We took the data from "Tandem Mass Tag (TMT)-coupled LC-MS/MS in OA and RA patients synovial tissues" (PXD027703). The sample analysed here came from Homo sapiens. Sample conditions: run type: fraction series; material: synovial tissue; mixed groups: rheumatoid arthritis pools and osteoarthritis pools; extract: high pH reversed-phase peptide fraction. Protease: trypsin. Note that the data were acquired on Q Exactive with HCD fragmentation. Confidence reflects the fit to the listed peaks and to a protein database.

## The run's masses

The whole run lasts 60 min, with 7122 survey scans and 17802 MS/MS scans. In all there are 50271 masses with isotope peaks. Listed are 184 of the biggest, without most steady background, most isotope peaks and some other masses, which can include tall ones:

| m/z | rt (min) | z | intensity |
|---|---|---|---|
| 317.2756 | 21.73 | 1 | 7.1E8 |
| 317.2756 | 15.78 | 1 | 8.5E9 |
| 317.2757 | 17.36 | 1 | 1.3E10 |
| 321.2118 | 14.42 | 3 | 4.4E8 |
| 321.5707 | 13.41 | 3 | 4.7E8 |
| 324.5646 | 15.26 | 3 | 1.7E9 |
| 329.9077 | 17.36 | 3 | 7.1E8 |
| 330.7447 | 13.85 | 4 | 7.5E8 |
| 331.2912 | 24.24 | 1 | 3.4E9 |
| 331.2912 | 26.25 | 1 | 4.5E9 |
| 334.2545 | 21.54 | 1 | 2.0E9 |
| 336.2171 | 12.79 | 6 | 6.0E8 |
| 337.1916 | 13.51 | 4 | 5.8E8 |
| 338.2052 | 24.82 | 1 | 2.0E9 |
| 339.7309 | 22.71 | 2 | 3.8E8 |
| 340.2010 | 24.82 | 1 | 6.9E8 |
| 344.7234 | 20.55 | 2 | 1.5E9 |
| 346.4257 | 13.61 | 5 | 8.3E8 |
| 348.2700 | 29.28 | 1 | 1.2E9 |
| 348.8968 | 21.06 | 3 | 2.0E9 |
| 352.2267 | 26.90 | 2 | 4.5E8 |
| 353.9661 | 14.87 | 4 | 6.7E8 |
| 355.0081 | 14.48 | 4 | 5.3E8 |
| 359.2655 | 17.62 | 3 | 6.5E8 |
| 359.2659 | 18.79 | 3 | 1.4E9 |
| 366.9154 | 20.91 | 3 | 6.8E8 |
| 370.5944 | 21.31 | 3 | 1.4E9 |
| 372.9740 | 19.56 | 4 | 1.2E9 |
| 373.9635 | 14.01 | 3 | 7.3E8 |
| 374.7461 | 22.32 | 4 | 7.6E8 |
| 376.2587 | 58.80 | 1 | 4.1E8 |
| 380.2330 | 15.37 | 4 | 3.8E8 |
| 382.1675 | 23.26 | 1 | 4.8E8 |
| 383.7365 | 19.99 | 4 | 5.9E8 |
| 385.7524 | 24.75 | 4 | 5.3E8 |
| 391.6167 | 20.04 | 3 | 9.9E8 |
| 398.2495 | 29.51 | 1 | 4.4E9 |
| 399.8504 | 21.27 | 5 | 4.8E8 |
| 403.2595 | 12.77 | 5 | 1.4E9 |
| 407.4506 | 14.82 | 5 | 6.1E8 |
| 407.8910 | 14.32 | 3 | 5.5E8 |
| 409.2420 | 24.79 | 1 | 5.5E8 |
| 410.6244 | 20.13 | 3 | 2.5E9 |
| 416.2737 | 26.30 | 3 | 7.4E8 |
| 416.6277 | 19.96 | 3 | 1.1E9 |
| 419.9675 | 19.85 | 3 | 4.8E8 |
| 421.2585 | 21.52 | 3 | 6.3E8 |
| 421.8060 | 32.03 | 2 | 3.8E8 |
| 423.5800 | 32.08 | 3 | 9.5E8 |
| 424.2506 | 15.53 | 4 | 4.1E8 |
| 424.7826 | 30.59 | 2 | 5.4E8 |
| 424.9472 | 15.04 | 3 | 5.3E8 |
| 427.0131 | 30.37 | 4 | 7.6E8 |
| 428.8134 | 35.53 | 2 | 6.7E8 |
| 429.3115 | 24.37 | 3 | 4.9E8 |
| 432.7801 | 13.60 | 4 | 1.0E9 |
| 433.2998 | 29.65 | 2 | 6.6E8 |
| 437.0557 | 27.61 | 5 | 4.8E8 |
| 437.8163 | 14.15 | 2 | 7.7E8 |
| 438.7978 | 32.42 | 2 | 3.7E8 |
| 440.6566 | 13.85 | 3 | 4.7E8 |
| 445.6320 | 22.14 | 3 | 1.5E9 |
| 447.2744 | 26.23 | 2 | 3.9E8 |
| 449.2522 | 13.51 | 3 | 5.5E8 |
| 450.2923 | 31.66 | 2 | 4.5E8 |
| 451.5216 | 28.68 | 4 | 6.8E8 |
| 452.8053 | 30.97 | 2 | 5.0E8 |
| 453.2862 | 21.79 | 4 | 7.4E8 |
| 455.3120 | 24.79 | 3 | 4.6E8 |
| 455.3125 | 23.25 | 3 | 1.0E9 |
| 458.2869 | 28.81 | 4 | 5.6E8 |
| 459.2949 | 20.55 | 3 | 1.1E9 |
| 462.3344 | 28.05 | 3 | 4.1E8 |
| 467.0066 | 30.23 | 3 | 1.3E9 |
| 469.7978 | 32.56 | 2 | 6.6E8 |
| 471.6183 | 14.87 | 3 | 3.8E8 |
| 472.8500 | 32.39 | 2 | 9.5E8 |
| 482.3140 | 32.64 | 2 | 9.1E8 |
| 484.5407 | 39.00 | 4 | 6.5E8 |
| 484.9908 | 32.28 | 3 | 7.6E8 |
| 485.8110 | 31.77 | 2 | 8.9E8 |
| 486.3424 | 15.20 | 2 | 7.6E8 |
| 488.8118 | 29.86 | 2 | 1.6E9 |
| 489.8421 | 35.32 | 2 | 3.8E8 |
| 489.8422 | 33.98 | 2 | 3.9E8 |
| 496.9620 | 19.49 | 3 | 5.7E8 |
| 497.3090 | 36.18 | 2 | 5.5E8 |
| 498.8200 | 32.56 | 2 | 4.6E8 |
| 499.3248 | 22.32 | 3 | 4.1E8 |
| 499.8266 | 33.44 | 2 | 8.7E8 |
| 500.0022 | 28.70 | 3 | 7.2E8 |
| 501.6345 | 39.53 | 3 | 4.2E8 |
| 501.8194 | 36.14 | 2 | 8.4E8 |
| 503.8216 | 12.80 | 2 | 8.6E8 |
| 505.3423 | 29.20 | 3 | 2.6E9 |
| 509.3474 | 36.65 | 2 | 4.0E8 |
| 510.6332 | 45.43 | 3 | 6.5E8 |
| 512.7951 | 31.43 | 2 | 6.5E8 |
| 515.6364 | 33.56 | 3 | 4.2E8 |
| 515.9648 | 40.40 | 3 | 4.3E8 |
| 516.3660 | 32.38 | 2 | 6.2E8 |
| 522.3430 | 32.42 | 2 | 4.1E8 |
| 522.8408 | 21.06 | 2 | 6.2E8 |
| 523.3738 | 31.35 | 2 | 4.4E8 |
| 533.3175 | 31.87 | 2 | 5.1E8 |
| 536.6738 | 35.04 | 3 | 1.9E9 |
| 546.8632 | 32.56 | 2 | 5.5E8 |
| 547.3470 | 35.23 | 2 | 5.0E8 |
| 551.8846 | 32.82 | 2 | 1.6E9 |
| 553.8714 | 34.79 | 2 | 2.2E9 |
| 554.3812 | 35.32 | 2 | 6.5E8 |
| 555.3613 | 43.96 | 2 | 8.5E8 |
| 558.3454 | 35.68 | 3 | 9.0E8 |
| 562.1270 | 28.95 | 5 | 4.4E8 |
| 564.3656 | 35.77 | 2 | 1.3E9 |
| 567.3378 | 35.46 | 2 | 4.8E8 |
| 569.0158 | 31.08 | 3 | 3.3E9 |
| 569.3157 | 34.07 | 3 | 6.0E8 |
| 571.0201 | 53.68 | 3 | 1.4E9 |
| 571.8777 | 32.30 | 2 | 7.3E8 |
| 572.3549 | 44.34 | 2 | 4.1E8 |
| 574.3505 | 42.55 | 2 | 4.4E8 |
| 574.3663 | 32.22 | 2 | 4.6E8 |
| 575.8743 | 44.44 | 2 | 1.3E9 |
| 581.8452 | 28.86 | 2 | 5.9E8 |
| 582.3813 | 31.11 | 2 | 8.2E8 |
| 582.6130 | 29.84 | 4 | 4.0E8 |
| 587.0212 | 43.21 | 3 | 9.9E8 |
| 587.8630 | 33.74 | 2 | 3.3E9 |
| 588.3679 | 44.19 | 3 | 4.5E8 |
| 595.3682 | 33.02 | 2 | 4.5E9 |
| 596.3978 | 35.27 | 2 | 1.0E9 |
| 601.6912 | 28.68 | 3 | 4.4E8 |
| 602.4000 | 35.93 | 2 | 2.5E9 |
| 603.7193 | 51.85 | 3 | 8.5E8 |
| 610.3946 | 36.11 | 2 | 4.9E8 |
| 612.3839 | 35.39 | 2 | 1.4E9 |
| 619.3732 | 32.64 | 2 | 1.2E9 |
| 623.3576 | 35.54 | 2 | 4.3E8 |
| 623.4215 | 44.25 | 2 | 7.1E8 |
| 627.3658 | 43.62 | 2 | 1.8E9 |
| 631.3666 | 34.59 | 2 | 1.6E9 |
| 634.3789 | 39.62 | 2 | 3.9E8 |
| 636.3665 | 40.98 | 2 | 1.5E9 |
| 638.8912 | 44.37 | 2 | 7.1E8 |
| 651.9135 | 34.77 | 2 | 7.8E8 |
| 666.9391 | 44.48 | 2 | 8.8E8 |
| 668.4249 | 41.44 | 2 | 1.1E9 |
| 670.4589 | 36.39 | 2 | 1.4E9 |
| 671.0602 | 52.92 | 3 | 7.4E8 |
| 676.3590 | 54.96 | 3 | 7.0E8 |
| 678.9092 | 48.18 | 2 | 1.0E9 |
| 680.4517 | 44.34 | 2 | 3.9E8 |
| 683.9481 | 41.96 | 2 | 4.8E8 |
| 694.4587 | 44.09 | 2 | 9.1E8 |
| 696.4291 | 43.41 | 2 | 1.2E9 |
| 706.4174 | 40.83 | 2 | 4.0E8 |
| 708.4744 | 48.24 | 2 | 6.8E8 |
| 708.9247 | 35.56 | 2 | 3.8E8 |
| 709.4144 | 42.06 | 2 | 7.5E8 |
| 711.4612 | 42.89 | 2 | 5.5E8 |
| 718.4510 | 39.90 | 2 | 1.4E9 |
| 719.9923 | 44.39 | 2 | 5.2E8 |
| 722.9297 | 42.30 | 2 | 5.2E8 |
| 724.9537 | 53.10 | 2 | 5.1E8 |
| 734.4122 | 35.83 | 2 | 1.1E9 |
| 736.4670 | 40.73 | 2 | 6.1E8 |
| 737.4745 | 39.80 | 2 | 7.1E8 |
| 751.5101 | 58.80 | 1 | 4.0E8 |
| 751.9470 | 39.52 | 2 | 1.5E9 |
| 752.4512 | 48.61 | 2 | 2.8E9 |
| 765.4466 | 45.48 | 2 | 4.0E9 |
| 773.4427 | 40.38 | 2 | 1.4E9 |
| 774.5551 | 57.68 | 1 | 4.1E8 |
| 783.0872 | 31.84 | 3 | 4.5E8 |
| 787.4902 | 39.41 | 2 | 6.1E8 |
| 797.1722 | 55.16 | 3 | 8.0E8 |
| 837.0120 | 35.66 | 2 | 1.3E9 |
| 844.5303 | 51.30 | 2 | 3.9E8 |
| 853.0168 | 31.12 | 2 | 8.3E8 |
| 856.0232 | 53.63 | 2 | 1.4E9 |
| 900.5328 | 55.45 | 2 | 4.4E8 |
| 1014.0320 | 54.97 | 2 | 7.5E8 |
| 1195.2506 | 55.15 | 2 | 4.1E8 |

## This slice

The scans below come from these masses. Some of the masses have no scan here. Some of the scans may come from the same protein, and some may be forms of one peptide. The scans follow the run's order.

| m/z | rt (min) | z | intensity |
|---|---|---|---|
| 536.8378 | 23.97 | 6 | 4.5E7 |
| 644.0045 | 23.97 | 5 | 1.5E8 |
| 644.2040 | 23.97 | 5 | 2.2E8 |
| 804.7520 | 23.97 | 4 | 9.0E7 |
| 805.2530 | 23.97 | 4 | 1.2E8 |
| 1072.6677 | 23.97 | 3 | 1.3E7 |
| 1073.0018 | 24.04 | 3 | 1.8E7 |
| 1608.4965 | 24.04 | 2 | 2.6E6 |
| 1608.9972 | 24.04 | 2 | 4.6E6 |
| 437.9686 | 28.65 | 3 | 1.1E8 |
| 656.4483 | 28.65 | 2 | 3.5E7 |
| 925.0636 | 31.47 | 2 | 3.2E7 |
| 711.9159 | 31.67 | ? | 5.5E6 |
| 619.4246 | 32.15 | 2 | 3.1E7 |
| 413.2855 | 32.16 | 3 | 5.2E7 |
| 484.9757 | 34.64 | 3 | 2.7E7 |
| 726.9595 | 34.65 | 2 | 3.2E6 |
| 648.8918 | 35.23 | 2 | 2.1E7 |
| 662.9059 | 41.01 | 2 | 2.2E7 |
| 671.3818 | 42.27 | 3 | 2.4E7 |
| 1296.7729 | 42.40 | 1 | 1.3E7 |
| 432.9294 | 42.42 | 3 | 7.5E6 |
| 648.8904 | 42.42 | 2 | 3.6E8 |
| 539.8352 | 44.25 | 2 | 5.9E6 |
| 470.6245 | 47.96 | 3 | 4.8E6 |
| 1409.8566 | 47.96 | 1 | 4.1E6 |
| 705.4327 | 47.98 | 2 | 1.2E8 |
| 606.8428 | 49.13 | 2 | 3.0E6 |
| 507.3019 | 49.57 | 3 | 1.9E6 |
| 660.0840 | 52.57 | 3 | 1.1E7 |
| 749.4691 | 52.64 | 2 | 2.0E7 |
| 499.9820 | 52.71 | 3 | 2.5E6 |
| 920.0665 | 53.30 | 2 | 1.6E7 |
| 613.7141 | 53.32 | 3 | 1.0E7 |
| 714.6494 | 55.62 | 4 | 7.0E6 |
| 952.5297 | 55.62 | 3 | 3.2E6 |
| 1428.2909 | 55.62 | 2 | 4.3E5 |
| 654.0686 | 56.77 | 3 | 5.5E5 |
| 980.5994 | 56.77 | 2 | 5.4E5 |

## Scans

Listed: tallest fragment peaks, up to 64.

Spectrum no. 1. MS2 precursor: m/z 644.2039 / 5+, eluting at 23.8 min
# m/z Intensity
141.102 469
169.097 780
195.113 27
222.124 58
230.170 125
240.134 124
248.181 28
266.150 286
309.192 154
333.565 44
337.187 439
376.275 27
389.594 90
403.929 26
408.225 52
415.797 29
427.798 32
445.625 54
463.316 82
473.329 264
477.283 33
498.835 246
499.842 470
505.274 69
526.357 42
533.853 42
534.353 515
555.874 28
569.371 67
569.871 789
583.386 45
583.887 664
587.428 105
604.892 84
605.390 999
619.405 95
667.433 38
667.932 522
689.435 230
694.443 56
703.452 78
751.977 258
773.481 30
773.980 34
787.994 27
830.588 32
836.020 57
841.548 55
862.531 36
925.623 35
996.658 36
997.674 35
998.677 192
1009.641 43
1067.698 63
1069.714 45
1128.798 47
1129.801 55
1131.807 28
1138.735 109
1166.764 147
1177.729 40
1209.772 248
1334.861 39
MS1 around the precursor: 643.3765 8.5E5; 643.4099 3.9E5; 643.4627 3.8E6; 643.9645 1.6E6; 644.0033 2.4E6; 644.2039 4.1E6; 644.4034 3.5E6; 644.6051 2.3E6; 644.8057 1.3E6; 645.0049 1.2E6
Interpreted peaks: 376.275 is y1, 473.329 is y2, 830.588 is y3, 415.797 is y3++, 998.677 is y5, 499.842 is y5++, 333.565 is y5+++, 1069.714 is y6, 1166.764 is y7, 583.887 is y7++, 389.594 is y7+++, 619.405 is y8++, 1334.861 is y9, 667.932 is y9++, 445.625 is y9+++, 703.452 is y10++, 751.977 is y11++, 836.020 is y13++, 587.428 is b1, 427.798 is b4++, 925.623 is b5, 463.316 is b5++, 996.658 is b6, 498.835 is b6++, 1067.698 is b7, 534.353 is b7++, 1138.735 is b8, 569.871 is b8++, 1209.772 is b9, 605.390 is b9++, 689.435 is b11++, 773.481 is b13++, 141.102 is AP-CO internal, 169.097 is AP internal, 240.134 is AAP internal, 266.150 is PAP internal, 337.187 is APAP internal, 505.274 is PAPAPA internal, 526.357 is PAK(tmt) internal, 694.443 is PAPAK(tmt) internal, 230.170 is tag ion, 773.980 is b13++ isotope
Match: (tmt)-K(tmt)PVAAAAAAPAPAPAPAPAPAPAK(tmt)PK(tmt) selected as M+1 (99%)
Protein: Myosin light chain 1/3, skeletal muscle isoform (MYL1, P05976)

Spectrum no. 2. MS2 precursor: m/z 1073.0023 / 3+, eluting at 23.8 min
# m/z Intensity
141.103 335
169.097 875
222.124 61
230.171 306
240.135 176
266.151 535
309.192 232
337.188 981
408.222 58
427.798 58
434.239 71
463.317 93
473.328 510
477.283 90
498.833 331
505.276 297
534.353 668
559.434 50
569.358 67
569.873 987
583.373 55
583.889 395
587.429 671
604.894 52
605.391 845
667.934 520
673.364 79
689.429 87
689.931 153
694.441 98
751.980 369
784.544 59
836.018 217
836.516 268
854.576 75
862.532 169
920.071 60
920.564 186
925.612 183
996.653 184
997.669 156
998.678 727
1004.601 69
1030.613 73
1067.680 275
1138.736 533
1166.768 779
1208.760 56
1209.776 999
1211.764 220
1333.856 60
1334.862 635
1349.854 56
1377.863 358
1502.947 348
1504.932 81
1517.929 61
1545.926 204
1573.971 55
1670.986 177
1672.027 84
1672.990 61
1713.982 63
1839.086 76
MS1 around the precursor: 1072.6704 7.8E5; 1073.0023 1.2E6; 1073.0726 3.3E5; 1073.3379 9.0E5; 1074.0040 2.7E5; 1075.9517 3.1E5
Interpreted peaks: 473.328 is y2, 998.678 is y5, 1166.768 is y7, 583.889 is y7++, 1334.862 is y9, 667.934 is y9++, 1502.947 is y11, 751.980 is y11++, 1573.971 is y12, 836.018 is y13++, 920.071 is y15++, 587.429 is b1, 854.576 is b4, 427.798 is b4++, 925.612 is b5, 463.317 is b5++, 996.653 is b6, 498.833 is b6++, 534.353 is b7++, 1138.736 is b8, 569.873 is b8++, 1209.776 is b9, 605.391 is b9++, 1377.863 is b11, 689.429 is b11++, 559.434 is a1, 141.103 is AP-CO internal, 169.097 is AP internal, 240.135 is AAP internal, 266.151 is PAP internal, 337.188 is APAP internal, 434.239 is PAPAP internal, 505.276 is PAPAPA internal, 694.441 is PAPAK(tmt) internal, 230.171 is tag ion, 689.931 is b11++ isotope, 836.516 is y13++ isotope
Match: (tmt)-K(tmt)PVAAAAAAPAPAPAPAPAPAPAK(tmt)PK(tmt) selected as M+1 (99%)
Protein: Myosin light chain 1/3, skeletal muscle isoform (MYL1, P05976)

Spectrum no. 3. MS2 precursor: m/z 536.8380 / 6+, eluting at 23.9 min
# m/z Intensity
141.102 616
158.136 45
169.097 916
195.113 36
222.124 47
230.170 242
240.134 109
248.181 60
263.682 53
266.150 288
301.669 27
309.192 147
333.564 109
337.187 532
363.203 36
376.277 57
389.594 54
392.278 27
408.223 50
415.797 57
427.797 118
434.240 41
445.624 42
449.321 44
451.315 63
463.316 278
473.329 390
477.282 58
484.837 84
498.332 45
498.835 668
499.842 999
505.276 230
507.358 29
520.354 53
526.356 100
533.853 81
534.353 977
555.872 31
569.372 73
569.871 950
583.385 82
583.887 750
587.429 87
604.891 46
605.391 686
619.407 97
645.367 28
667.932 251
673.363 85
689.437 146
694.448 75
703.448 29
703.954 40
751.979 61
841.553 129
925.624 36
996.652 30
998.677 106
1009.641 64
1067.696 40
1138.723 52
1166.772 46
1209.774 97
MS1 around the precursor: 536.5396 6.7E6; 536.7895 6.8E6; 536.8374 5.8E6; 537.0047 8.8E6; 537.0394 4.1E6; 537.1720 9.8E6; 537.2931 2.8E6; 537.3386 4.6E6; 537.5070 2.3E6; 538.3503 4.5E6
Interpreted peaks: 376.277 is y1, 473.329 is y2, 415.797 is y3++, 451.315 is y4++, 998.677 is y5, 499.842 is y5++, 333.564 is y5+++, 1166.772 is y7, 583.887 is y7++, 389.594 is y7+++, 619.407 is y8++, 667.932 is y9++, 445.624 is y9+++, 703.448 is y10++, 751.979 is y11++, 587.429 is b1, 392.278 is b3++, 427.797 is b4++, 925.624 is b5, 463.316 is b5++, 498.835 is b6++, 1067.696 is b7, 534.353 is b7++, 569.871 is b8++, 1209.774 is b9, 605.391 is b9++, 689.437 is b11++, 141.102 is AP-CO internal, 169.097 is AP internal, 240.134 is AAP internal, 266.150 is PAP internal, 337.187 is APAP internal, 434.240 is PAPAP internal, 505.276 is PAPAPA internal, 526.356 is PAK(tmt) internal, 694.448 is PAPAK(tmt) internal, 230.170 is tag ion, 703.954 is y10++ isotope
Match: (tmt)-K(tmt)PVAAAAAAPAPAPAPAPAPAPAK(tmt)PK(tmt) (99%)
Protein: Myosin light chain 1/3, skeletal muscle isoform (MYL1, P05976)

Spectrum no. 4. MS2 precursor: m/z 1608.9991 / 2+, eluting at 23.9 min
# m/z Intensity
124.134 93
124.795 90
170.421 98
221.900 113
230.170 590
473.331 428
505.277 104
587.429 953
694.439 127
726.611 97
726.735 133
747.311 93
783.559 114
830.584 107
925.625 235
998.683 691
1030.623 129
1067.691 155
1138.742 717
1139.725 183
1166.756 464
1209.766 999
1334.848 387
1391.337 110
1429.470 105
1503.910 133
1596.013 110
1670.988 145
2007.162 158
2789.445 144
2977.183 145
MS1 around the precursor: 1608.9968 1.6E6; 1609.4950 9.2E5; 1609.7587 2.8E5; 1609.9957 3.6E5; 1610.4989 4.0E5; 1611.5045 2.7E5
Interpreted peaks: 473.331 is y2, 830.584 is y3, 998.683 is y5, 1166.756 is y7, 1334.848 is y9, 587.429 is b1, 783.559 is b3, 925.625 is b5, 1067.691 is b7, 1138.742 is b8, 1209.766 is b9, 505.277 is PAPAPA internal, 230.170 is tag ion
Match: (tmt)-K(tmt)PVAAAAAAPAPAPAPAPAPAPAK(tmt)PK(tmt) selected as M+1 (90%)
Protein: Myosin light chain 1/3, skeletal muscle isoform (MYL1, P05976)

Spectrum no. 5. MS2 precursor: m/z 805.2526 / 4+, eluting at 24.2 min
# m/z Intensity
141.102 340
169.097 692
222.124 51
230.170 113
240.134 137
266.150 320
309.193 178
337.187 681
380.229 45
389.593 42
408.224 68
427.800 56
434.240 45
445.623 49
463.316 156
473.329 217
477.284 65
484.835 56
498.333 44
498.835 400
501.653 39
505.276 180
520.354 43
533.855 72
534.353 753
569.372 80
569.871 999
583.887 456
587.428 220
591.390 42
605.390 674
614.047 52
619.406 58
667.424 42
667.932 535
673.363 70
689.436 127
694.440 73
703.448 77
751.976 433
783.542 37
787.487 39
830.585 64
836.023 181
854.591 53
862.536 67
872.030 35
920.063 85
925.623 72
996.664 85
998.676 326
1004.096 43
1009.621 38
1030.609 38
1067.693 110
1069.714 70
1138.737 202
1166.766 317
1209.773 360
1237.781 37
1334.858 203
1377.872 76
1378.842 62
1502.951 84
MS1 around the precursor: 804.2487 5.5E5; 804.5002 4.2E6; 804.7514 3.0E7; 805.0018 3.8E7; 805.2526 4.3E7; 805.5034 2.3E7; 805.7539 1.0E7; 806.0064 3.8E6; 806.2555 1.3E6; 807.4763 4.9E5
Interpreted peaks: 473.329 is y2, 830.585 is y3, 998.676 is y5, 1069.714 is y6, 1166.766 is y7, 583.887 is y7++, 389.593 is y7+++, 619.406 is y8++, 1334.858 is y9, 667.932 is y9++, 445.623 is y9+++, 703.448 is y10++, 1502.951 is y11, 751.976 is y11++, 501.653 is y11+++, 836.023 is y13++, 920.063 is y15++, 587.428 is b1, 783.542 is b3, 854.591 is b4, 427.800 is b4++, 925.623 is b5, 463.316 is b5++, 996.664 is b6, 498.835 is b6++, 1067.693 is b7, 534.353 is b7++, 1138.737 is b8, 569.871 is b8++, 1209.773 is b9, 605.390 is b9++, 1377.872 is b11, 689.436 is b11++, 141.102 is AP-CO internal, 169.097 is AP internal, 240.134 is AAP internal, 266.150 is PAP internal, 337.187 is APAP internal, 434.240 is PAPAP internal, 505.276 is PAPAPA internal, 694.440 is PAPAK(tmt) internal, 230.170 is tag ion
Match: (tmt)-K(tmt)PVAAAAAAPAPAPAPAPAPAPAK(tmt)PK(tmt) selected as M+2 (99%)
Protein: Myosin light chain 1/3, skeletal muscle isoform (MYL1, P05976)

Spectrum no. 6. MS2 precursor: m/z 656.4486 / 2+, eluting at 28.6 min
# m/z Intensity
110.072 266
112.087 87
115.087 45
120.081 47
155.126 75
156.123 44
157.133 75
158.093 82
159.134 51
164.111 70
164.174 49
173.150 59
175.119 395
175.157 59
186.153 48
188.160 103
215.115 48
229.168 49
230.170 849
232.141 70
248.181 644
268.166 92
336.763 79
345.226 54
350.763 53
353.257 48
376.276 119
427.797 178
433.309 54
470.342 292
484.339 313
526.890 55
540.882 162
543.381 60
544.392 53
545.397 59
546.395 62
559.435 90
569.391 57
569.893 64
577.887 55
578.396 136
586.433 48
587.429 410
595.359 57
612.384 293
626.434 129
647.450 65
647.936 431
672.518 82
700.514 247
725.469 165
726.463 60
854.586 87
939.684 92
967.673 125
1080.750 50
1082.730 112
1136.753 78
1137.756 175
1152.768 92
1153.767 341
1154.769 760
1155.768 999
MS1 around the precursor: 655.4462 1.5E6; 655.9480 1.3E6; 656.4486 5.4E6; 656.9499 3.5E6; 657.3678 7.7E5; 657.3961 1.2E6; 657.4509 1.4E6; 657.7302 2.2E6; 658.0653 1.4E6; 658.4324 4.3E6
Interpreted peaks: 175.119 is y1, 232.141 is y2, 345.226 is y3, 612.384 is y6, 725.469 is y7, 587.429 is b1, 700.514 is b2, 854.586 is b4, 427.797 is b4++, 967.673 is b5, 484.339 is b5++, 1080.750 is b6, 540.882 is b6++, 569.391 is b7++, 158.093 is y1-NH3, 215.115 is y2-NH3, 595.359 is y6-NH3, 559.435 is a1, 672.518 is a2, 647.450 is p-H2O++, 647.936 is p-NH3++, 268.166 is LPG internal, 112.087 is imm. R-NH3, 230.170 is tag ion, 569.893 is b7++ isotope
Match: (tmt)-K(tmt)LPGIIGR (99%)
Protein: Histamine N-methyltransferase (HNMT, P50135)

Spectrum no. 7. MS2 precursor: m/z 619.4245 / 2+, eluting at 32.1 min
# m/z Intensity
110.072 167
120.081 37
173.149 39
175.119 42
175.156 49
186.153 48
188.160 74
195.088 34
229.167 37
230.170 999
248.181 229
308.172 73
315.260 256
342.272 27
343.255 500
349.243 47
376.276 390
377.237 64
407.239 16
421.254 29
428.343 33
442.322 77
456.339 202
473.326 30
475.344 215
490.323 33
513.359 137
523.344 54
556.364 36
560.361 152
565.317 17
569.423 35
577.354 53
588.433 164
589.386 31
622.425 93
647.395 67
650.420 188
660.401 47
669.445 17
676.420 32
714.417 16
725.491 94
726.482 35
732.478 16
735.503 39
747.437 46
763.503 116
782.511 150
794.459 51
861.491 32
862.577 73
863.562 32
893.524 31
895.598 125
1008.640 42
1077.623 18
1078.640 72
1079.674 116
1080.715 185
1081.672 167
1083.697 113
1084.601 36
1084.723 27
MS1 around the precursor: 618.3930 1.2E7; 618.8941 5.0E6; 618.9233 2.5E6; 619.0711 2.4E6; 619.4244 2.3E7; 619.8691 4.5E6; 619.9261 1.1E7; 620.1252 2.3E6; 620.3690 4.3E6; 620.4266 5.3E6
Interpreted peaks: 376.276 is y1, 475.344 is y2, 588.433 is y3, 725.491 is y4, 782.511 is y5, 895.598 is y6, 343.255 is b1, 456.339 is b2, 513.359 is b3, 650.420 is b4, 763.503 is b5, 862.577 is b6, 315.260 is a1, 428.343 is a2, 622.425 is a4, 195.088 is GH internal, 308.172 is LGH internal, 407.239 is GHLV internal, 421.254 is LGHL internal, 110.072 is imm. H, 230.170 is tag ion
Match: (tmt)-LLGHLVK(tmt) (99%)
Protein: Aspartate--tRNA ligase, cytoplasmic (DARS1, P14868)

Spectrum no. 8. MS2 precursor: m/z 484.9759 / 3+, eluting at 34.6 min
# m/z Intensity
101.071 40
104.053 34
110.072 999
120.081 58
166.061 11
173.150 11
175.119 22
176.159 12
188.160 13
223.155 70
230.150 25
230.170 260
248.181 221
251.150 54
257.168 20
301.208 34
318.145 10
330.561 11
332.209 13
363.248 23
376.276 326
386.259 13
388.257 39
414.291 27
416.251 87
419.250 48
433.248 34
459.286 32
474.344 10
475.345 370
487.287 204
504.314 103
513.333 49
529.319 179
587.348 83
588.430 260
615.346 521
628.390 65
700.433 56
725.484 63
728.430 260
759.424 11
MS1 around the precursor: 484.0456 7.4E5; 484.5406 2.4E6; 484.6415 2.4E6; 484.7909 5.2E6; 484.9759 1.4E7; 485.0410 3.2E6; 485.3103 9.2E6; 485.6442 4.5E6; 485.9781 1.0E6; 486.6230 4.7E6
Interpreted peaks: 376.276 is y1, 475.345 is y2, 588.430 is y3, 725.484 is y4, 363.248 is y4++, 416.251 is b1, 487.287 is b2, 615.346 is b3, 728.430 is b4, 433.248 is b5++, 388.257 is a1, 587.348 is a3, 700.433 is a4, 223.155 is IH-CO internal, 251.150 is IH internal, 101.071 is imm. Q, 110.072 is imm. H, 230.170 is tag ion
Match: (tmt)-WAQIHLVK(tmt) (99%)
Protein: Lysosomal alpha-mannosidase (MAN2B1, O00754)

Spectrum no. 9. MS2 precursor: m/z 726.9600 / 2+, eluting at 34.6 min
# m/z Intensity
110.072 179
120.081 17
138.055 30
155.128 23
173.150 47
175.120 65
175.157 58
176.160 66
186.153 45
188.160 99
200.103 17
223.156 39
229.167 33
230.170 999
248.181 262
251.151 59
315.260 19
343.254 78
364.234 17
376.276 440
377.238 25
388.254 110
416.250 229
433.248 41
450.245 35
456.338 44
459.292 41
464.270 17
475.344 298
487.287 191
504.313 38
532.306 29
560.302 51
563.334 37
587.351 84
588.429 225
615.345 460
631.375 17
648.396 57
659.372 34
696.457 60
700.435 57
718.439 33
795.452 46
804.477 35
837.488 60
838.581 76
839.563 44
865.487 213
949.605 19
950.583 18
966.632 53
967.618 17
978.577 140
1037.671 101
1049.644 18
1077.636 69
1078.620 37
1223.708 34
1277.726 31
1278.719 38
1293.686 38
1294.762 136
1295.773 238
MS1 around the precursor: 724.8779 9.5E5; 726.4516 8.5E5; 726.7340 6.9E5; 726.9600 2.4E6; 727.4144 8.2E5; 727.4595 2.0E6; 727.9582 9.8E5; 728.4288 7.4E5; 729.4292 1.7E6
Same neutral mass as scan 8, in a different charge state and at about the same time. Recurring here: scan 8's b1, b2, b3, b5++, y1, y2 and y3.
Interpreted peaks: 376.276 is y1, 475.344 is y2, 588.429 is y3, 966.632 is y6, 1037.671 is y7, 416.250 is b1, 487.287 is b2, 615.345 is b3, 865.487 is b5, 433.248 is b5++, 978.577 is b6, 1077.636 is b7, 949.605 is y6-NH3, 388.254 is a1, 459.292 is a2, 587.351 is a3, 837.488 is a5, 950.583 is a6, 1049.644 is a7, 718.439 is p-NH3++, 200.103 is AQ internal, 223.156 is IH-CO internal, 251.151 is IH internal, 364.234 is IHL internal, 450.245 is AQIH internal, 110.072 is imm. H, 230.170 is tag ion
Match: (tmt)-WAQIHLVK(tmt) (99%)
Protein: Lysosomal alpha-mannosidase (MAN2B1, O00754)

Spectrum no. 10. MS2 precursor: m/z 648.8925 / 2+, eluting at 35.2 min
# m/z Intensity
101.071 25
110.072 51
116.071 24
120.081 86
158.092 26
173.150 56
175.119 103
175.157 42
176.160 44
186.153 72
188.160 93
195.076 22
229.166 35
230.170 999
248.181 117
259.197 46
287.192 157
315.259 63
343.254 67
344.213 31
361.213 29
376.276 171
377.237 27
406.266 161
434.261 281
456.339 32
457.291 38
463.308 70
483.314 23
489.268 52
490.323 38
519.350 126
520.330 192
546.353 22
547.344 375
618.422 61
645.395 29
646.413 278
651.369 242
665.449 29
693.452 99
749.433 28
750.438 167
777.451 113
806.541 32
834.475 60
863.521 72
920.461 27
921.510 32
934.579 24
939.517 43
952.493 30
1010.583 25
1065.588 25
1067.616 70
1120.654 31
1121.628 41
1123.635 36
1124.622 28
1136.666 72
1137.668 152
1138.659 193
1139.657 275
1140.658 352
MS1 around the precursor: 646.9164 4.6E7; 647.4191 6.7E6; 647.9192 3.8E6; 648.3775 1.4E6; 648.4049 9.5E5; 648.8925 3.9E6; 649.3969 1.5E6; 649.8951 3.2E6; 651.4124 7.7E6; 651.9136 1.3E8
Interpreted peaks: 376.276 is y1, 463.308 is y2, 520.330 is y3, 651.369 is y4, 750.438 is y5, 863.521 is y6, 1010.583 is y7, 287.192 is b1, 434.261 is b2, 547.344 is b3, 646.413 is b4, 777.451 is b5, 834.475 is b6, 921.510 is b7, 259.197 is a1, 406.266 is a2, 519.350 is a3, 618.422 is a4, 120.081 is imm. F, 230.170 is tag ion
Match: (tmt)-GFLVMGSK(tmt) (99%)
Protein: Band 4.1-like protein 1 (EPB41L1, Q9H4G0)

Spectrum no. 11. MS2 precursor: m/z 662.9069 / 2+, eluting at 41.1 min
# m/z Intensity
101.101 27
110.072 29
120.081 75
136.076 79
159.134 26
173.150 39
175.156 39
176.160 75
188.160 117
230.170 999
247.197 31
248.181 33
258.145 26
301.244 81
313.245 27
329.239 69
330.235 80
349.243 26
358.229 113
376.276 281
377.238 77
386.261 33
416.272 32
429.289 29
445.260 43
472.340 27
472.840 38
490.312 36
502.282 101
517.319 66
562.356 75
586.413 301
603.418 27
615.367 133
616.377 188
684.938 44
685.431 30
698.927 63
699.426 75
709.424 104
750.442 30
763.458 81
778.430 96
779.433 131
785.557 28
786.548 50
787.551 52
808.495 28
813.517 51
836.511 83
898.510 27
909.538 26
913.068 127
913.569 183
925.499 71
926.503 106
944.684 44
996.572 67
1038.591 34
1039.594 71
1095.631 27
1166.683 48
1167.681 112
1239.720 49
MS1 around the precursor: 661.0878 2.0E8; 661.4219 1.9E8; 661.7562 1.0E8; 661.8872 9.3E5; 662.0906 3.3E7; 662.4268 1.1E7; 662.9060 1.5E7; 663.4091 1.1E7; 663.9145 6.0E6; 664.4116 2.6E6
Interpreted peaks: 376.276 is y1, 562.356 is y2, 709.424 is y3, 808.495 is y4, 909.538 is y5, 996.572 is y6, 329.239 is b1, 416.272 is b2, 517.319 is b3, 763.458 is b5, 301.244 is a1, 120.081 is imm. F, 230.170 is tag ion
Match: (tmt)-VSTVFWK(tmt) (99%)
Protein: Eukaryotic translation initiation factor 3 subunit A (EIF3A, Q14152)

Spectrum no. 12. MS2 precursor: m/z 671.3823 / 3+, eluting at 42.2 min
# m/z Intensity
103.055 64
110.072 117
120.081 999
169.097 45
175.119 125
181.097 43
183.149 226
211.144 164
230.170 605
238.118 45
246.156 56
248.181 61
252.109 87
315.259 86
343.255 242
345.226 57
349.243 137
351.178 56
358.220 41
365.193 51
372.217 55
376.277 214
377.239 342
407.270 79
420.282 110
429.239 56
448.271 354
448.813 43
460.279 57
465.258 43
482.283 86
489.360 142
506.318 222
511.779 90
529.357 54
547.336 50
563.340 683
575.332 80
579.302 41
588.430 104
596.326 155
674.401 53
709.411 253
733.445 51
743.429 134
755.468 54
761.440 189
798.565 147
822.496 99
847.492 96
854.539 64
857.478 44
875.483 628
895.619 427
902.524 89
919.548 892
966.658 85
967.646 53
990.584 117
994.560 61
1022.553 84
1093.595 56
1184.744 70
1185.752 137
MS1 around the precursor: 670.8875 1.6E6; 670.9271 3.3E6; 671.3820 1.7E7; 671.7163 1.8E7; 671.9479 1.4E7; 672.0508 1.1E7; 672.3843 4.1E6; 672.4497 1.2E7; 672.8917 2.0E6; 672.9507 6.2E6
Interpreted peaks: 175.119 is y1, 246.156 is y2, 345.226 is y3, 482.283 is y4, 596.326 is y5, 709.411 is y6, 822.496 is y7, 919.548 is y8, 460.279 is y8++, 990.584 is y9, 343.255 is b1, 506.318 is b2, 563.340 is b3, 761.440 is b5, 875.483 is b6, 1022.553 is b7, 1093.595 is b8, 465.258 is y4-NH3, 579.302 is y5-NH3, 902.524 is y8-NH3, 743.429 is b5-H2O, 857.478 is b6-H2O, 315.259 is a1, 733.445 is a5, 847.492 is a6, 994.560 is a7, 169.097 is AP internal, 183.149 is PI-CO internal, 211.144 is PI internal, 252.109 is NH internal, 351.178 is NHV internal, 365.193 is INH internal, 575.332 is PIINH internal, 674.401 is PIINHV internal, 110.072 is imm. H, 120.081 is imm. F, 230.170 is tag ion
Match: (tmt)-LYGPTNFAPIINHVAR (99%)
Protein: Copine-1 (CPNE1, Q99829)
Probably co-isolated: (tmt)-FAPPLVIK(tmt) (2+), giving 376.277 is y1, 489.360 is y2, 588.430 is y3, 755.468 is b5, 798.565 is y5, 854.539 is b6, 895.619 is y6, 966.658 is y7

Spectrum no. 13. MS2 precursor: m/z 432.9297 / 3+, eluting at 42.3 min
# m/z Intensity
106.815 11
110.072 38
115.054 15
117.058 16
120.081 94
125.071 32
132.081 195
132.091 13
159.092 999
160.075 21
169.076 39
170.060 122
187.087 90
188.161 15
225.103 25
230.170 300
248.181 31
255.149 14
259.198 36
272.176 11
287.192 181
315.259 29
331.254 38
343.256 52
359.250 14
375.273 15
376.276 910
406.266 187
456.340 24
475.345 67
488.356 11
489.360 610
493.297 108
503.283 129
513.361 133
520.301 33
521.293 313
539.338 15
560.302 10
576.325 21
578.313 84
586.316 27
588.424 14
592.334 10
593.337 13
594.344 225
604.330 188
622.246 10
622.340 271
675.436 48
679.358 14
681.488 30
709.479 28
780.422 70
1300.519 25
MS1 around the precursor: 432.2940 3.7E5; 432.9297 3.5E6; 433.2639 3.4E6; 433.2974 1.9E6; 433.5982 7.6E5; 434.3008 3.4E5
Interpreted peaks: 376.276 is y1, 489.360 is y2, 675.436 is y3, 287.192 is b1, 521.293 is b3, 622.340 is b4, 359.250 is y1-NH3, 503.283 is b3-H2O, 604.330 is b4-H2O, 259.198 is a1, 406.266 is a2, 493.297 is a3, 594.344 is a4, 120.081 is imm. F, 159.092 is imm. W, 230.170 is tag ion
Match: (tmt)-GFSTWLK(tmt) (95%)
Protein: Moesin (MSN, P26038)

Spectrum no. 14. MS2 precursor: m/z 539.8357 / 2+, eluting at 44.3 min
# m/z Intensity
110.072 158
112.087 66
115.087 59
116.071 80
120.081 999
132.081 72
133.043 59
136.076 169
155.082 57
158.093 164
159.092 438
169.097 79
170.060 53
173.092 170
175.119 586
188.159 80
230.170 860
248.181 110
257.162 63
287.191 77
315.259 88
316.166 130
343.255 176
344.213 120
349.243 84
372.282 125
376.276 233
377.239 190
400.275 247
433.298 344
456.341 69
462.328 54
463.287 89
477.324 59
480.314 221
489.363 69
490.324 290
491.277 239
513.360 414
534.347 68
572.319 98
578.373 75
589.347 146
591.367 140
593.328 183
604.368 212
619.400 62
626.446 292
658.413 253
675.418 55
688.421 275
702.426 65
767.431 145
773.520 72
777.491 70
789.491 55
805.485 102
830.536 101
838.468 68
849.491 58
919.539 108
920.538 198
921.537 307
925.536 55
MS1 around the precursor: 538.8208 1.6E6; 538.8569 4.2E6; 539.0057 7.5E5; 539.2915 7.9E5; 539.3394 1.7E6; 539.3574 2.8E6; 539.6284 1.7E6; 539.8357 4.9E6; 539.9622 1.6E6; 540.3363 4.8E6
Interpreted peaks: 175.119 is y1, 589.347 is y5, 702.426 is y6, 377.239 is b1, 490.324 is b2, 658.413 is b4, 805.485 is b5, 158.093 is y1-NH3, 257.162 is y2-NH3, 572.319 is y5-NH3, 349.243 is a1, 462.328 is a2, 777.491 is a5, 316.166 is PAF internal, 112.087 is imm. R-NH3, 120.081 is imm. F, 230.170 is tag ion
Match: (tmt)-FLPAFVR (98%)
Protein: Glucose-fructose oxidoreductase domain-containing protein 1 (GFOD1, Q9NXC2) (or a close relative)
Probably co-isolated: (tmt)-GILLFGPPGTGK(tmt) (3+), giving 376.276 is y1, 400.275 is b2, 433.298 is y2, 513.360 is b3, 534.347 is y3, 591.367 is y4, 626.446 is b4, 688.421 is y5, 830.536 is b6

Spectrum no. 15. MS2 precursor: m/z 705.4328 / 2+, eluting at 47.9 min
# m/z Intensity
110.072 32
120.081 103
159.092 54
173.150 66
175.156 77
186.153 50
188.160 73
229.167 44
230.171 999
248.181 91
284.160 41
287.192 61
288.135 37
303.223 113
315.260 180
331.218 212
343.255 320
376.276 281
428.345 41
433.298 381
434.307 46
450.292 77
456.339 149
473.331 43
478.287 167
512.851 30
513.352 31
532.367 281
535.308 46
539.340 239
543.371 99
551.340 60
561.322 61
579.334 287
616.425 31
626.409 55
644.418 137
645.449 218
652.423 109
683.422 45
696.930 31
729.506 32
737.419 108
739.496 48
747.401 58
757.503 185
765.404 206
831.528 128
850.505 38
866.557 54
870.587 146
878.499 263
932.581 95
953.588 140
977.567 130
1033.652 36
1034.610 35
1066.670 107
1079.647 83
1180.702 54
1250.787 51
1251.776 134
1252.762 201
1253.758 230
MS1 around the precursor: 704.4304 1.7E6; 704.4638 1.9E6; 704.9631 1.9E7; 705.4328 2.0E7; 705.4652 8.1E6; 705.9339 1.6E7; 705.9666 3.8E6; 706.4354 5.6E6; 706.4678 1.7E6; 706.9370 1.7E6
Interpreted peaks: 376.276 is y1, 433.298 is y2, 532.367 is y3, 645.449 is y4, 831.528 is y5, 932.581 is y6, 1079.647 is y7, 331.218 is b1, 478.287 is b2, 579.334 is b3, 878.499 is b5, 977.567 is b6, 561.322 is b3-H2O, 747.401 is b4-H2O, 303.223 is a1, 450.292 is a2, 551.340 is a3, 850.505 is a5, 288.135 is TW internal, 120.081 is imm. F, 159.092 is imm. W, 230.171 is tag ion
Match: (tmt)-TFTWLVGK(tmt) (99%)
Protein: Unconventional myosin-Ic (MYO1C, O00159)

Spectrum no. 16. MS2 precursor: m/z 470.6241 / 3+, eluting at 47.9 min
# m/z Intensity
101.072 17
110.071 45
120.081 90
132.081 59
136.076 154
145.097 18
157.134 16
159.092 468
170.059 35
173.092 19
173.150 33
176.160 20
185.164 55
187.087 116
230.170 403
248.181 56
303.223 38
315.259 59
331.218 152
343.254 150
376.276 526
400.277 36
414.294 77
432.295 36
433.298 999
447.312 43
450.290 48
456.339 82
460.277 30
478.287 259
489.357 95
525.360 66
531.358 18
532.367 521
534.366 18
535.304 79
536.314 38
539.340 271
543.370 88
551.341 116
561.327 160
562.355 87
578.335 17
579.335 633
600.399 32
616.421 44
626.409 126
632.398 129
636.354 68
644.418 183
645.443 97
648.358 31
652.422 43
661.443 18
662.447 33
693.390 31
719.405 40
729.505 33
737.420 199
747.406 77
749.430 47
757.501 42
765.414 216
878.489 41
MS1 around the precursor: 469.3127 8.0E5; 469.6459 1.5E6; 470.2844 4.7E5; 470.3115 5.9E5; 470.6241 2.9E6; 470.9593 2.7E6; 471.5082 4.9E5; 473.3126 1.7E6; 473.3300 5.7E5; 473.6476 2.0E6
Same neutral mass as scan 15, at another charge and at about the same time. The peaks in common include that scan's b1, b2, b3, y1, y2 and y3.
Interpreted peaks: 376.276 is y1, 433.298 is y2, 532.367 is y3, 331.218 is b1, 478.287 is b2, 579.335 is b3, 765.414 is b4, 460.277 is b2-H2O, 561.327 is b3-H2O, 747.406 is b4-H2O, 303.223 is a1, 450.290 is a2, 551.341 is a3, 737.420 is a4, 120.081 is imm. F, 159.092 is imm. W, 230.170 is tag ion
Match: (tmt)-TFTWLVGK(tmt) (99%)
Protein: Unconventional myosin-Ic (MYO1C, O00159)

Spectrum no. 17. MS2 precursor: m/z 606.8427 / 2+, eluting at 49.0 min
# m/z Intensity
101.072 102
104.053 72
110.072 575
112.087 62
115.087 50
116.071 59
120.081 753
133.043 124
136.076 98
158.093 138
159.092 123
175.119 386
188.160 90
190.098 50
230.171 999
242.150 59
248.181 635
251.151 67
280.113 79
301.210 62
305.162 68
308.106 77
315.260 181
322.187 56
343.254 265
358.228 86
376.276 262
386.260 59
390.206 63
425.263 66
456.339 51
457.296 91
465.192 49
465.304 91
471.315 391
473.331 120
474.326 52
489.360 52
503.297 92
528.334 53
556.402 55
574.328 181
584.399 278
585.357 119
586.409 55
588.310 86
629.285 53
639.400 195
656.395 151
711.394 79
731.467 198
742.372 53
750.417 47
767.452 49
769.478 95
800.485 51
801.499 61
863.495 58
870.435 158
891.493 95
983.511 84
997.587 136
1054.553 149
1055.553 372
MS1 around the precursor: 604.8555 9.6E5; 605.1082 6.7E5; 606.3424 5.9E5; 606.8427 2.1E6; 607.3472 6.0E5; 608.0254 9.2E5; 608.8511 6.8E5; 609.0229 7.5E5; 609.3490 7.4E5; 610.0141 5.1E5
Interpreted peaks: 175.119 is y1, 322.187 is y2, 629.285 is y4, 742.372 is y5, 870.435 is y6, 343.254 is b1, 471.315 is b2, 584.399 is b3, 731.467 is b4, 891.493 is b5, 158.093 is y1-NH3, 305.162 is y2-NH3, 465.192 is y3-NH3, 315.260 is a1, 556.402 is a3, 101.072 is imm. Q, 112.087 is imm. R-NH3, 120.081 is imm. F, 133.043 is imm. C(cam), 230.171 is tag ion
Match: (tmt)-LQLFC(cam)FR (99%)
Protein: Gamma-interferon-inducible protein 16 (IFI16, Q16666)

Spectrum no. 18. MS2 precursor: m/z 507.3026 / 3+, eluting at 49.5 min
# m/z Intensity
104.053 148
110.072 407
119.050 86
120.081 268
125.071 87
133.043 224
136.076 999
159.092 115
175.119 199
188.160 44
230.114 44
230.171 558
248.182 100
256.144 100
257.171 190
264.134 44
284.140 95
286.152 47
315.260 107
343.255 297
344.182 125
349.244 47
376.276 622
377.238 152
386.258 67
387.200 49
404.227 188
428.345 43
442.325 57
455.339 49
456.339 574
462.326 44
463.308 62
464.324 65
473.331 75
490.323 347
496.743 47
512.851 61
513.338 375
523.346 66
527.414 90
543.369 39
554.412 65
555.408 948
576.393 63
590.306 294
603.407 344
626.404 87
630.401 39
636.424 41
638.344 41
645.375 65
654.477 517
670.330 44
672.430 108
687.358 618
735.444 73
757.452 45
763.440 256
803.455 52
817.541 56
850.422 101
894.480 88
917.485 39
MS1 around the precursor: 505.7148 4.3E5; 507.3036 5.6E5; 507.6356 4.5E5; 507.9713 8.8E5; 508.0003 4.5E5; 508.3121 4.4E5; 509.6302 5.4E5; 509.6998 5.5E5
Interpreted peaks: 376.276 is y1, 513.338 is y2, 257.171 is y2++, 917.485 is y5, 377.238 is b1, 490.323 is b2, 603.407 is b3, 763.440 is b4, 894.480 is b5, 349.244 is a1, 462.326 is a2, 735.444 is a4, 104.053 is imm. M, 110.072 is imm. H, 120.081 is imm. F, 133.043 is imm. C(cam), 230.171 is tag ion
Match: (tmt)-FLIC(cam)MLHK(tmt) (99%)
Protein: SWI/SNF-related matrix-associated actin-dependent regulator of chromatin subfamily A member 5 (SMARCA5, O60264) (or a close relative)

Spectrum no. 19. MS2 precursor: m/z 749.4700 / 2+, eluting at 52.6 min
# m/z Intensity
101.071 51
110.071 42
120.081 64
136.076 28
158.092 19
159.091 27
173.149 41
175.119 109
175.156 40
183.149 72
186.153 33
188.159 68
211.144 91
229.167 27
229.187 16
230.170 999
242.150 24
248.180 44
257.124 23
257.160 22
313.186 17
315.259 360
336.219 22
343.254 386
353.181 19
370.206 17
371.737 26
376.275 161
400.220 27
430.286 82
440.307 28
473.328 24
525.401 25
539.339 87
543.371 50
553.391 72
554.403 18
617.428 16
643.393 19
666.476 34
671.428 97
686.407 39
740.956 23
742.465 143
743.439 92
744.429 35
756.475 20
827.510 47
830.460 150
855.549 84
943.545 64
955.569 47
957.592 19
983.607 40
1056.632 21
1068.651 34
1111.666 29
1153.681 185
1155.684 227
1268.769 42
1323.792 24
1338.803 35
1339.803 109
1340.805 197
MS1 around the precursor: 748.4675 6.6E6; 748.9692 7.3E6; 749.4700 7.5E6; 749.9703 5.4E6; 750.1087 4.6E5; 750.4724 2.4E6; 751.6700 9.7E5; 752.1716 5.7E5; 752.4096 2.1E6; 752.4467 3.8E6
Interpreted peaks: 175.119 is y1, 643.393 is y5, 756.475 is y6, 827.510 is y7, 955.569 is y8, 1068.651 is y9, 1155.684 is y10, 343.254 is b1, 430.286 is b2, 543.371 is b3, 671.428 is b4, 742.465 is b5, 855.549 is b6, 983.607 is b7, 1111.666 is b8, 158.092 is y1-NH3, 257.160 is y2-NH3, 315.259 is a1, 740.956 is p-NH3++, 313.186 is LQA internal, 370.206 is IQQ internal, 400.220 is SLQA internal, 101.071 is imm. Q, 230.170 is tag ion
Match: (tmt)-ISLQAIQQLVR (99%)
Protein: Nuclear pore complex protein Nup155 (NUP155, O75694)

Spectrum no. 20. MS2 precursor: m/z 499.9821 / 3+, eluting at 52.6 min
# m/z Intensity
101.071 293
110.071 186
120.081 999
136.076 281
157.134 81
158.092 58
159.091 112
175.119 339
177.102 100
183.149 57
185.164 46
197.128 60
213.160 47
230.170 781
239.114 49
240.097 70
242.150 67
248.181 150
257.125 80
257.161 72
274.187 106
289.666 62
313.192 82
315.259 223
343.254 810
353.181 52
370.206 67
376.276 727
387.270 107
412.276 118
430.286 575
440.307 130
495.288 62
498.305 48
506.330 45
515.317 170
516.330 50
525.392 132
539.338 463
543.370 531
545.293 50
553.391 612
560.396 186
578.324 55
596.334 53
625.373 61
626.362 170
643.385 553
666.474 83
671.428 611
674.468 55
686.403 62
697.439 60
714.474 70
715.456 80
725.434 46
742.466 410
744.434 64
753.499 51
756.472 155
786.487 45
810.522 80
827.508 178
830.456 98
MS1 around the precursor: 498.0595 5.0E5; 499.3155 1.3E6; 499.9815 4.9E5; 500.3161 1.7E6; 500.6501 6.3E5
Same neutral mass as scan 19, in a different charge state and at about the same time. Recurring here: that scan's b2, b3, b4, b5, y1, y5, y6 and y7.
Interpreted peaks: 175.119 is y1, 274.187 is y2, 387.270 is y3, 643.385 is y5, 756.472 is y6, 827.508 is y7, 343.254 is b1, 430.286 is b2, 543.370 is b3, 671.428 is b4, 742.466 is b5, 158.092 is y1-NH3, 257.161 is y2-NH3, 498.305 is y4-NH3, 626.362 is y5-NH3, 412.276 is b2-H2O, 725.434 is b5-NH3, 315.259 is a1, 714.474 is a5, 185.164 is LV-CO internal, 213.160 is LV internal, 242.150 is LQ internal, 257.125 is QQ internal, 370.206 is IQQ internal, 101.071 is imm. Q, 230.170 is tag ion
Match: (tmt)-ISLQAIQQLVR (99%)
Protein: Nuclear pore complex protein Nup155 (NUP155, O75694)

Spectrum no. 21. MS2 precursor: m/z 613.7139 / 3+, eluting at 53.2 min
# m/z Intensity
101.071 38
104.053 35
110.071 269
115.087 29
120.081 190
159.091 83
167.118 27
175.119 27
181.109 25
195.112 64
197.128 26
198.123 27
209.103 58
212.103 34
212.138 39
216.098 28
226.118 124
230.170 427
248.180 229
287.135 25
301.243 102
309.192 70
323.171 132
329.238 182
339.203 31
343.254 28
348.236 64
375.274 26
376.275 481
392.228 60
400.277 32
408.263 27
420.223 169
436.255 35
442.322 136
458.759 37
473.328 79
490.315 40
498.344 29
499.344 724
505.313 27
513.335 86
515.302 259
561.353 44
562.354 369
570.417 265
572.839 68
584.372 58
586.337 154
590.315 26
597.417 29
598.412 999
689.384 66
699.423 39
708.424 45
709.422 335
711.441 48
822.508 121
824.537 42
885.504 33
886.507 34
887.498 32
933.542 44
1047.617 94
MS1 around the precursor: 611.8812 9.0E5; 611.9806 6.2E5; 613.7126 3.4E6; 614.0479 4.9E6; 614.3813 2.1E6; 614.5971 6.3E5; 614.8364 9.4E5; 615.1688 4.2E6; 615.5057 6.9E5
Interpreted peaks: 376.275 is y1, 562.354 is y2, 709.422 is y3, 822.508 is y4, 1047.617 is y6, 572.839 is y7++, 329.238 is b1, 442.322 is b2, 499.344 is b3, 598.412 is b4, 933.542 is y5-NH3, 301.243 is a1, 570.417 is a4, 167.118 is PP-CO internal, 195.112 is PP internal, 197.128 is VP internal, 198.123 is PQ-CO internal, 226.118 is PQ internal, 323.171 is PPQ internal, 339.203 is PQI internal, 420.223 is PPPQ internal, 436.255 is PPQI internal, 101.071 is imm. Q, 120.081 is imm. F, 159.091 is imm. W, 230.170 is tag ion
Match: (tmt)-VLGVPPPQIFWK(tmt) (99%)
Protein: Palladin (PALLD, Q8WX93)

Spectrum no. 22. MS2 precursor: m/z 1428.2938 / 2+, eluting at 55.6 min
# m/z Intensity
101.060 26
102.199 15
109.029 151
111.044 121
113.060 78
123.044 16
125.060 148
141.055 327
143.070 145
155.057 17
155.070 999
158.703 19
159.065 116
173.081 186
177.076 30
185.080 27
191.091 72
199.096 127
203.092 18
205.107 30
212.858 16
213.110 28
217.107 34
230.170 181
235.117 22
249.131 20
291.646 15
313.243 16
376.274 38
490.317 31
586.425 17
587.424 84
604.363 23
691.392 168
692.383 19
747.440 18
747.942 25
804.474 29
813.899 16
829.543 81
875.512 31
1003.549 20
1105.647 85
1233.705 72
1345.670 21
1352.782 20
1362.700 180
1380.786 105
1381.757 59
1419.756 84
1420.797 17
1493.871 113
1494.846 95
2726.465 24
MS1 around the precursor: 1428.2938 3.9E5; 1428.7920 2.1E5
Interpreted peaks: 376.274 is y1, 490.317 is y2, 604.363 is y3, 691.392 is y4, 804.474 is y5, 875.512 is y6, 1362.700 is y10, 587.424 is b1, 829.543 is b3, 1233.705 is b6, 1380.786 is b7, 1493.871 is b8, 1345.670 is y10-NH3, 1352.782 is a7, 230.170 is tag ion
Match: (tmt)-K(tmt)IEFEQFLPMMQAISNNK(tmt) (99%)
Protein: Myosin light chain 1/3, skeletal muscle isoform (MYL1, P05976)

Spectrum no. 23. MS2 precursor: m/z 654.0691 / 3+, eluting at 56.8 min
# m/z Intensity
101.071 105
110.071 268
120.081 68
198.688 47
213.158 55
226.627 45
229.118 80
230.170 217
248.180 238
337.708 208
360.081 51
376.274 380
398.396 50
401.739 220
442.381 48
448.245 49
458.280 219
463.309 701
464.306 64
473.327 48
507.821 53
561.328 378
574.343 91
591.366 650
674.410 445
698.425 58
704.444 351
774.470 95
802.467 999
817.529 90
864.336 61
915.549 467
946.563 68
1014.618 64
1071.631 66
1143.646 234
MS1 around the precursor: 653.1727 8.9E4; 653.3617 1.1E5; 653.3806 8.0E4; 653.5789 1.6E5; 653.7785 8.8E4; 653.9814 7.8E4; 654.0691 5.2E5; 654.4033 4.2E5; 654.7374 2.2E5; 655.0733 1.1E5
Interpreted peaks: 376.274 is y1, 463.309 is y2, 591.366 is y3, 704.444 is y4, 817.529 is y5, 946.563 is y6, 448.245 is b2, 561.328 is b3, 674.410 is b4, 802.467 is b5, 915.549 is b6, 1014.618 is b7, 1143.646 is b8, 574.343 is y3-NH3, 774.470 is a5, 213.158 is LV internal, 229.118 is VE internal, 101.071 is imm. Q, 230.170 is tag ion
Match: (tmt)-MSLLQLVEILQSK(tmt) (99%)
Protein: Unconventional myosin-Ic (MYO1C, O00159)

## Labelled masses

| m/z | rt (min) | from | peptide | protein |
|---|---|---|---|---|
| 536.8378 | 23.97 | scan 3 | (tmt)-K(tmt)PVAAAAAAPAPAPAPAPAPAPAK(tmt)PK(tmt) | MYL1 |
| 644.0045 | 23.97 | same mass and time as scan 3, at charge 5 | (tmt)-K(tmt)PVAAAAAAPAPAPAPAPAPAPAK(tmt)PK(tmt) | MYL1 |
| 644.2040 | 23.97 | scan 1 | (tmt)-K(tmt)PVAAAAAAPAPAPAPAPAPAPAK(tmt)PK(tmt) selected as M+1 | MYL1 |
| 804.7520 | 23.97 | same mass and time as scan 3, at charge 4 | (tmt)-K(tmt)PVAAAAAAPAPAPAPAPAPAPAK(tmt)PK(tmt) | MYL1 |
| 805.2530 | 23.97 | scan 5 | (tmt)-K(tmt)PVAAAAAAPAPAPAPAPAPAPAK(tmt)PK(tmt) selected as M+2 | MYL1 |
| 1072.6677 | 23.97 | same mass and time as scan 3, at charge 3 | (tmt)-K(tmt)PVAAAAAAPAPAPAPAPAPAPAK(tmt)PK(tmt) | MYL1 |
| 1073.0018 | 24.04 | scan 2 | (tmt)-K(tmt)PVAAAAAAPAPAPAPAPAPAPAK(tmt)PK(tmt) selected as M+1 | MYL1 |
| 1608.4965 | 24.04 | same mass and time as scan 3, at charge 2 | (tmt)-K(tmt)PVAAAAAAPAPAPAPAPAPAPAK(tmt)PK(tmt) | MYL1 |
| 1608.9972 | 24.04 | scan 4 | (tmt)-K(tmt)PVAAAAAAPAPAPAPAPAPAPAK(tmt)PK(tmt) selected as M+1 | MYL1 |
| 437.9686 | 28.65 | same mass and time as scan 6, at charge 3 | (tmt)-K(tmt)LPGIIGR | HNMT |
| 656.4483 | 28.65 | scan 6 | (tmt)-K(tmt)LPGIIGR | HNMT |
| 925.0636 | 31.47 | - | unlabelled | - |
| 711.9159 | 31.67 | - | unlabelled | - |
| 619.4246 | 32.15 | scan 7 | (tmt)-LLGHLVK(tmt) | DARS1 |
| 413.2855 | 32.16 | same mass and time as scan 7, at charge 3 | (tmt)-LLGHLVK(tmt) | DARS1 |
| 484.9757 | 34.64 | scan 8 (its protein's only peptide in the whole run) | (tmt)-WAQIHLVK(tmt) | MAN2B1 (rests on one peptide) |
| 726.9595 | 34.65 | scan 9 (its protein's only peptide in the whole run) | (tmt)-WAQIHLVK(tmt) | MAN2B1 (rests on one peptide) |
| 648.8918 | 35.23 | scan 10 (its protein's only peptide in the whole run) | (tmt)-GFLVMGSK(tmt) | EPB41L1 (rests on one peptide) |
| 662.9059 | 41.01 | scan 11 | (tmt)-VSTVFWK(tmt) | EIF3A |
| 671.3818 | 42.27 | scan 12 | (tmt)-LYGPTNFAPIINHVAR | CPNE1 |
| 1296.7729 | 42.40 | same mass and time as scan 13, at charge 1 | (tmt)-GFSTWLK(tmt) | MSN |
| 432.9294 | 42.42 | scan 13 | (tmt)-GFSTWLK(tmt) | MSN |
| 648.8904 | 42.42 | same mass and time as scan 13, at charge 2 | (tmt)-GFSTWLK(tmt) | MSN |
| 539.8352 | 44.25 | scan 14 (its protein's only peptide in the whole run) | (tmt)-FLPAFVR | GFOD1 (or a close relative) (rests on one peptide) |
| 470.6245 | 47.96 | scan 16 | (tmt)-TFTWLVGK(tmt) | MYO1C |
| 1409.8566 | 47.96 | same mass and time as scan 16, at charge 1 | (tmt)-TFTWLVGK(tmt) | MYO1C |
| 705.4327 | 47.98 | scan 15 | (tmt)-TFTWLVGK(tmt) | MYO1C |
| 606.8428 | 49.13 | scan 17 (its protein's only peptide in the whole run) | (tmt)-LQLFC(cam)FR | IFI16 (rests on one peptide) |
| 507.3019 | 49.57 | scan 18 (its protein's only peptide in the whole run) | (tmt)-FLIC(cam)MLHK(tmt) | SMARCA5 (or a close relative) (rests on one peptide) |
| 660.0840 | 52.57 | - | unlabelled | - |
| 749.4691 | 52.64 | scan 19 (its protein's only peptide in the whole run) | (tmt)-ISLQAIQQLVR | NUP155 (rests on one peptide) |
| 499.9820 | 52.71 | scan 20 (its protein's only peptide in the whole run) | (tmt)-ISLQAIQQLVR | NUP155 (rests on one peptide) |
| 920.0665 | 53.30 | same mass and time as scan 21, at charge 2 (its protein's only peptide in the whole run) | (tmt)-VLGVPPPQIFWK(tmt) | PALLD (rests on one peptide) |
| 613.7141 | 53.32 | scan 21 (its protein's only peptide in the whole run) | (tmt)-VLGVPPPQIFWK(tmt) | PALLD (rests on one peptide) |
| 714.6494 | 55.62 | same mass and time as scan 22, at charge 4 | (tmt)-K(tmt)IEFEQFLPMMQAISNNK(tmt) | MYL1 |
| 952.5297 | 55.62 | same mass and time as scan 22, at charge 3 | (tmt)-K(tmt)IEFEQFLPMMQAISNNK(tmt) | MYL1 |
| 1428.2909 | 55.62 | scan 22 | (tmt)-K(tmt)IEFEQFLPMMQAISNNK(tmt) | MYL1 |
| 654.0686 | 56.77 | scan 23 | (tmt)-MSLLQLVEILQSK(tmt) | MYO1C |
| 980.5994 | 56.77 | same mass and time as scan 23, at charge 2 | (tmt)-MSLLQLVEILQSK(tmt) | MYO1C |

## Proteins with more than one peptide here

- Scans 1, 2, 3, 4, 5 and 22: 2 peptides of Myosin light chain 1/3, skeletal muscle isoform (MYL1, P05976). These scans cover residues 9-34 and 107-124 of its 194 residues.
- Scans 15, 16 and 23: 2 peptides of Unconventional myosin-Ic (MYO1C, O00159). These scans cover residues 389-396 and 606-618 of its 1063 residues.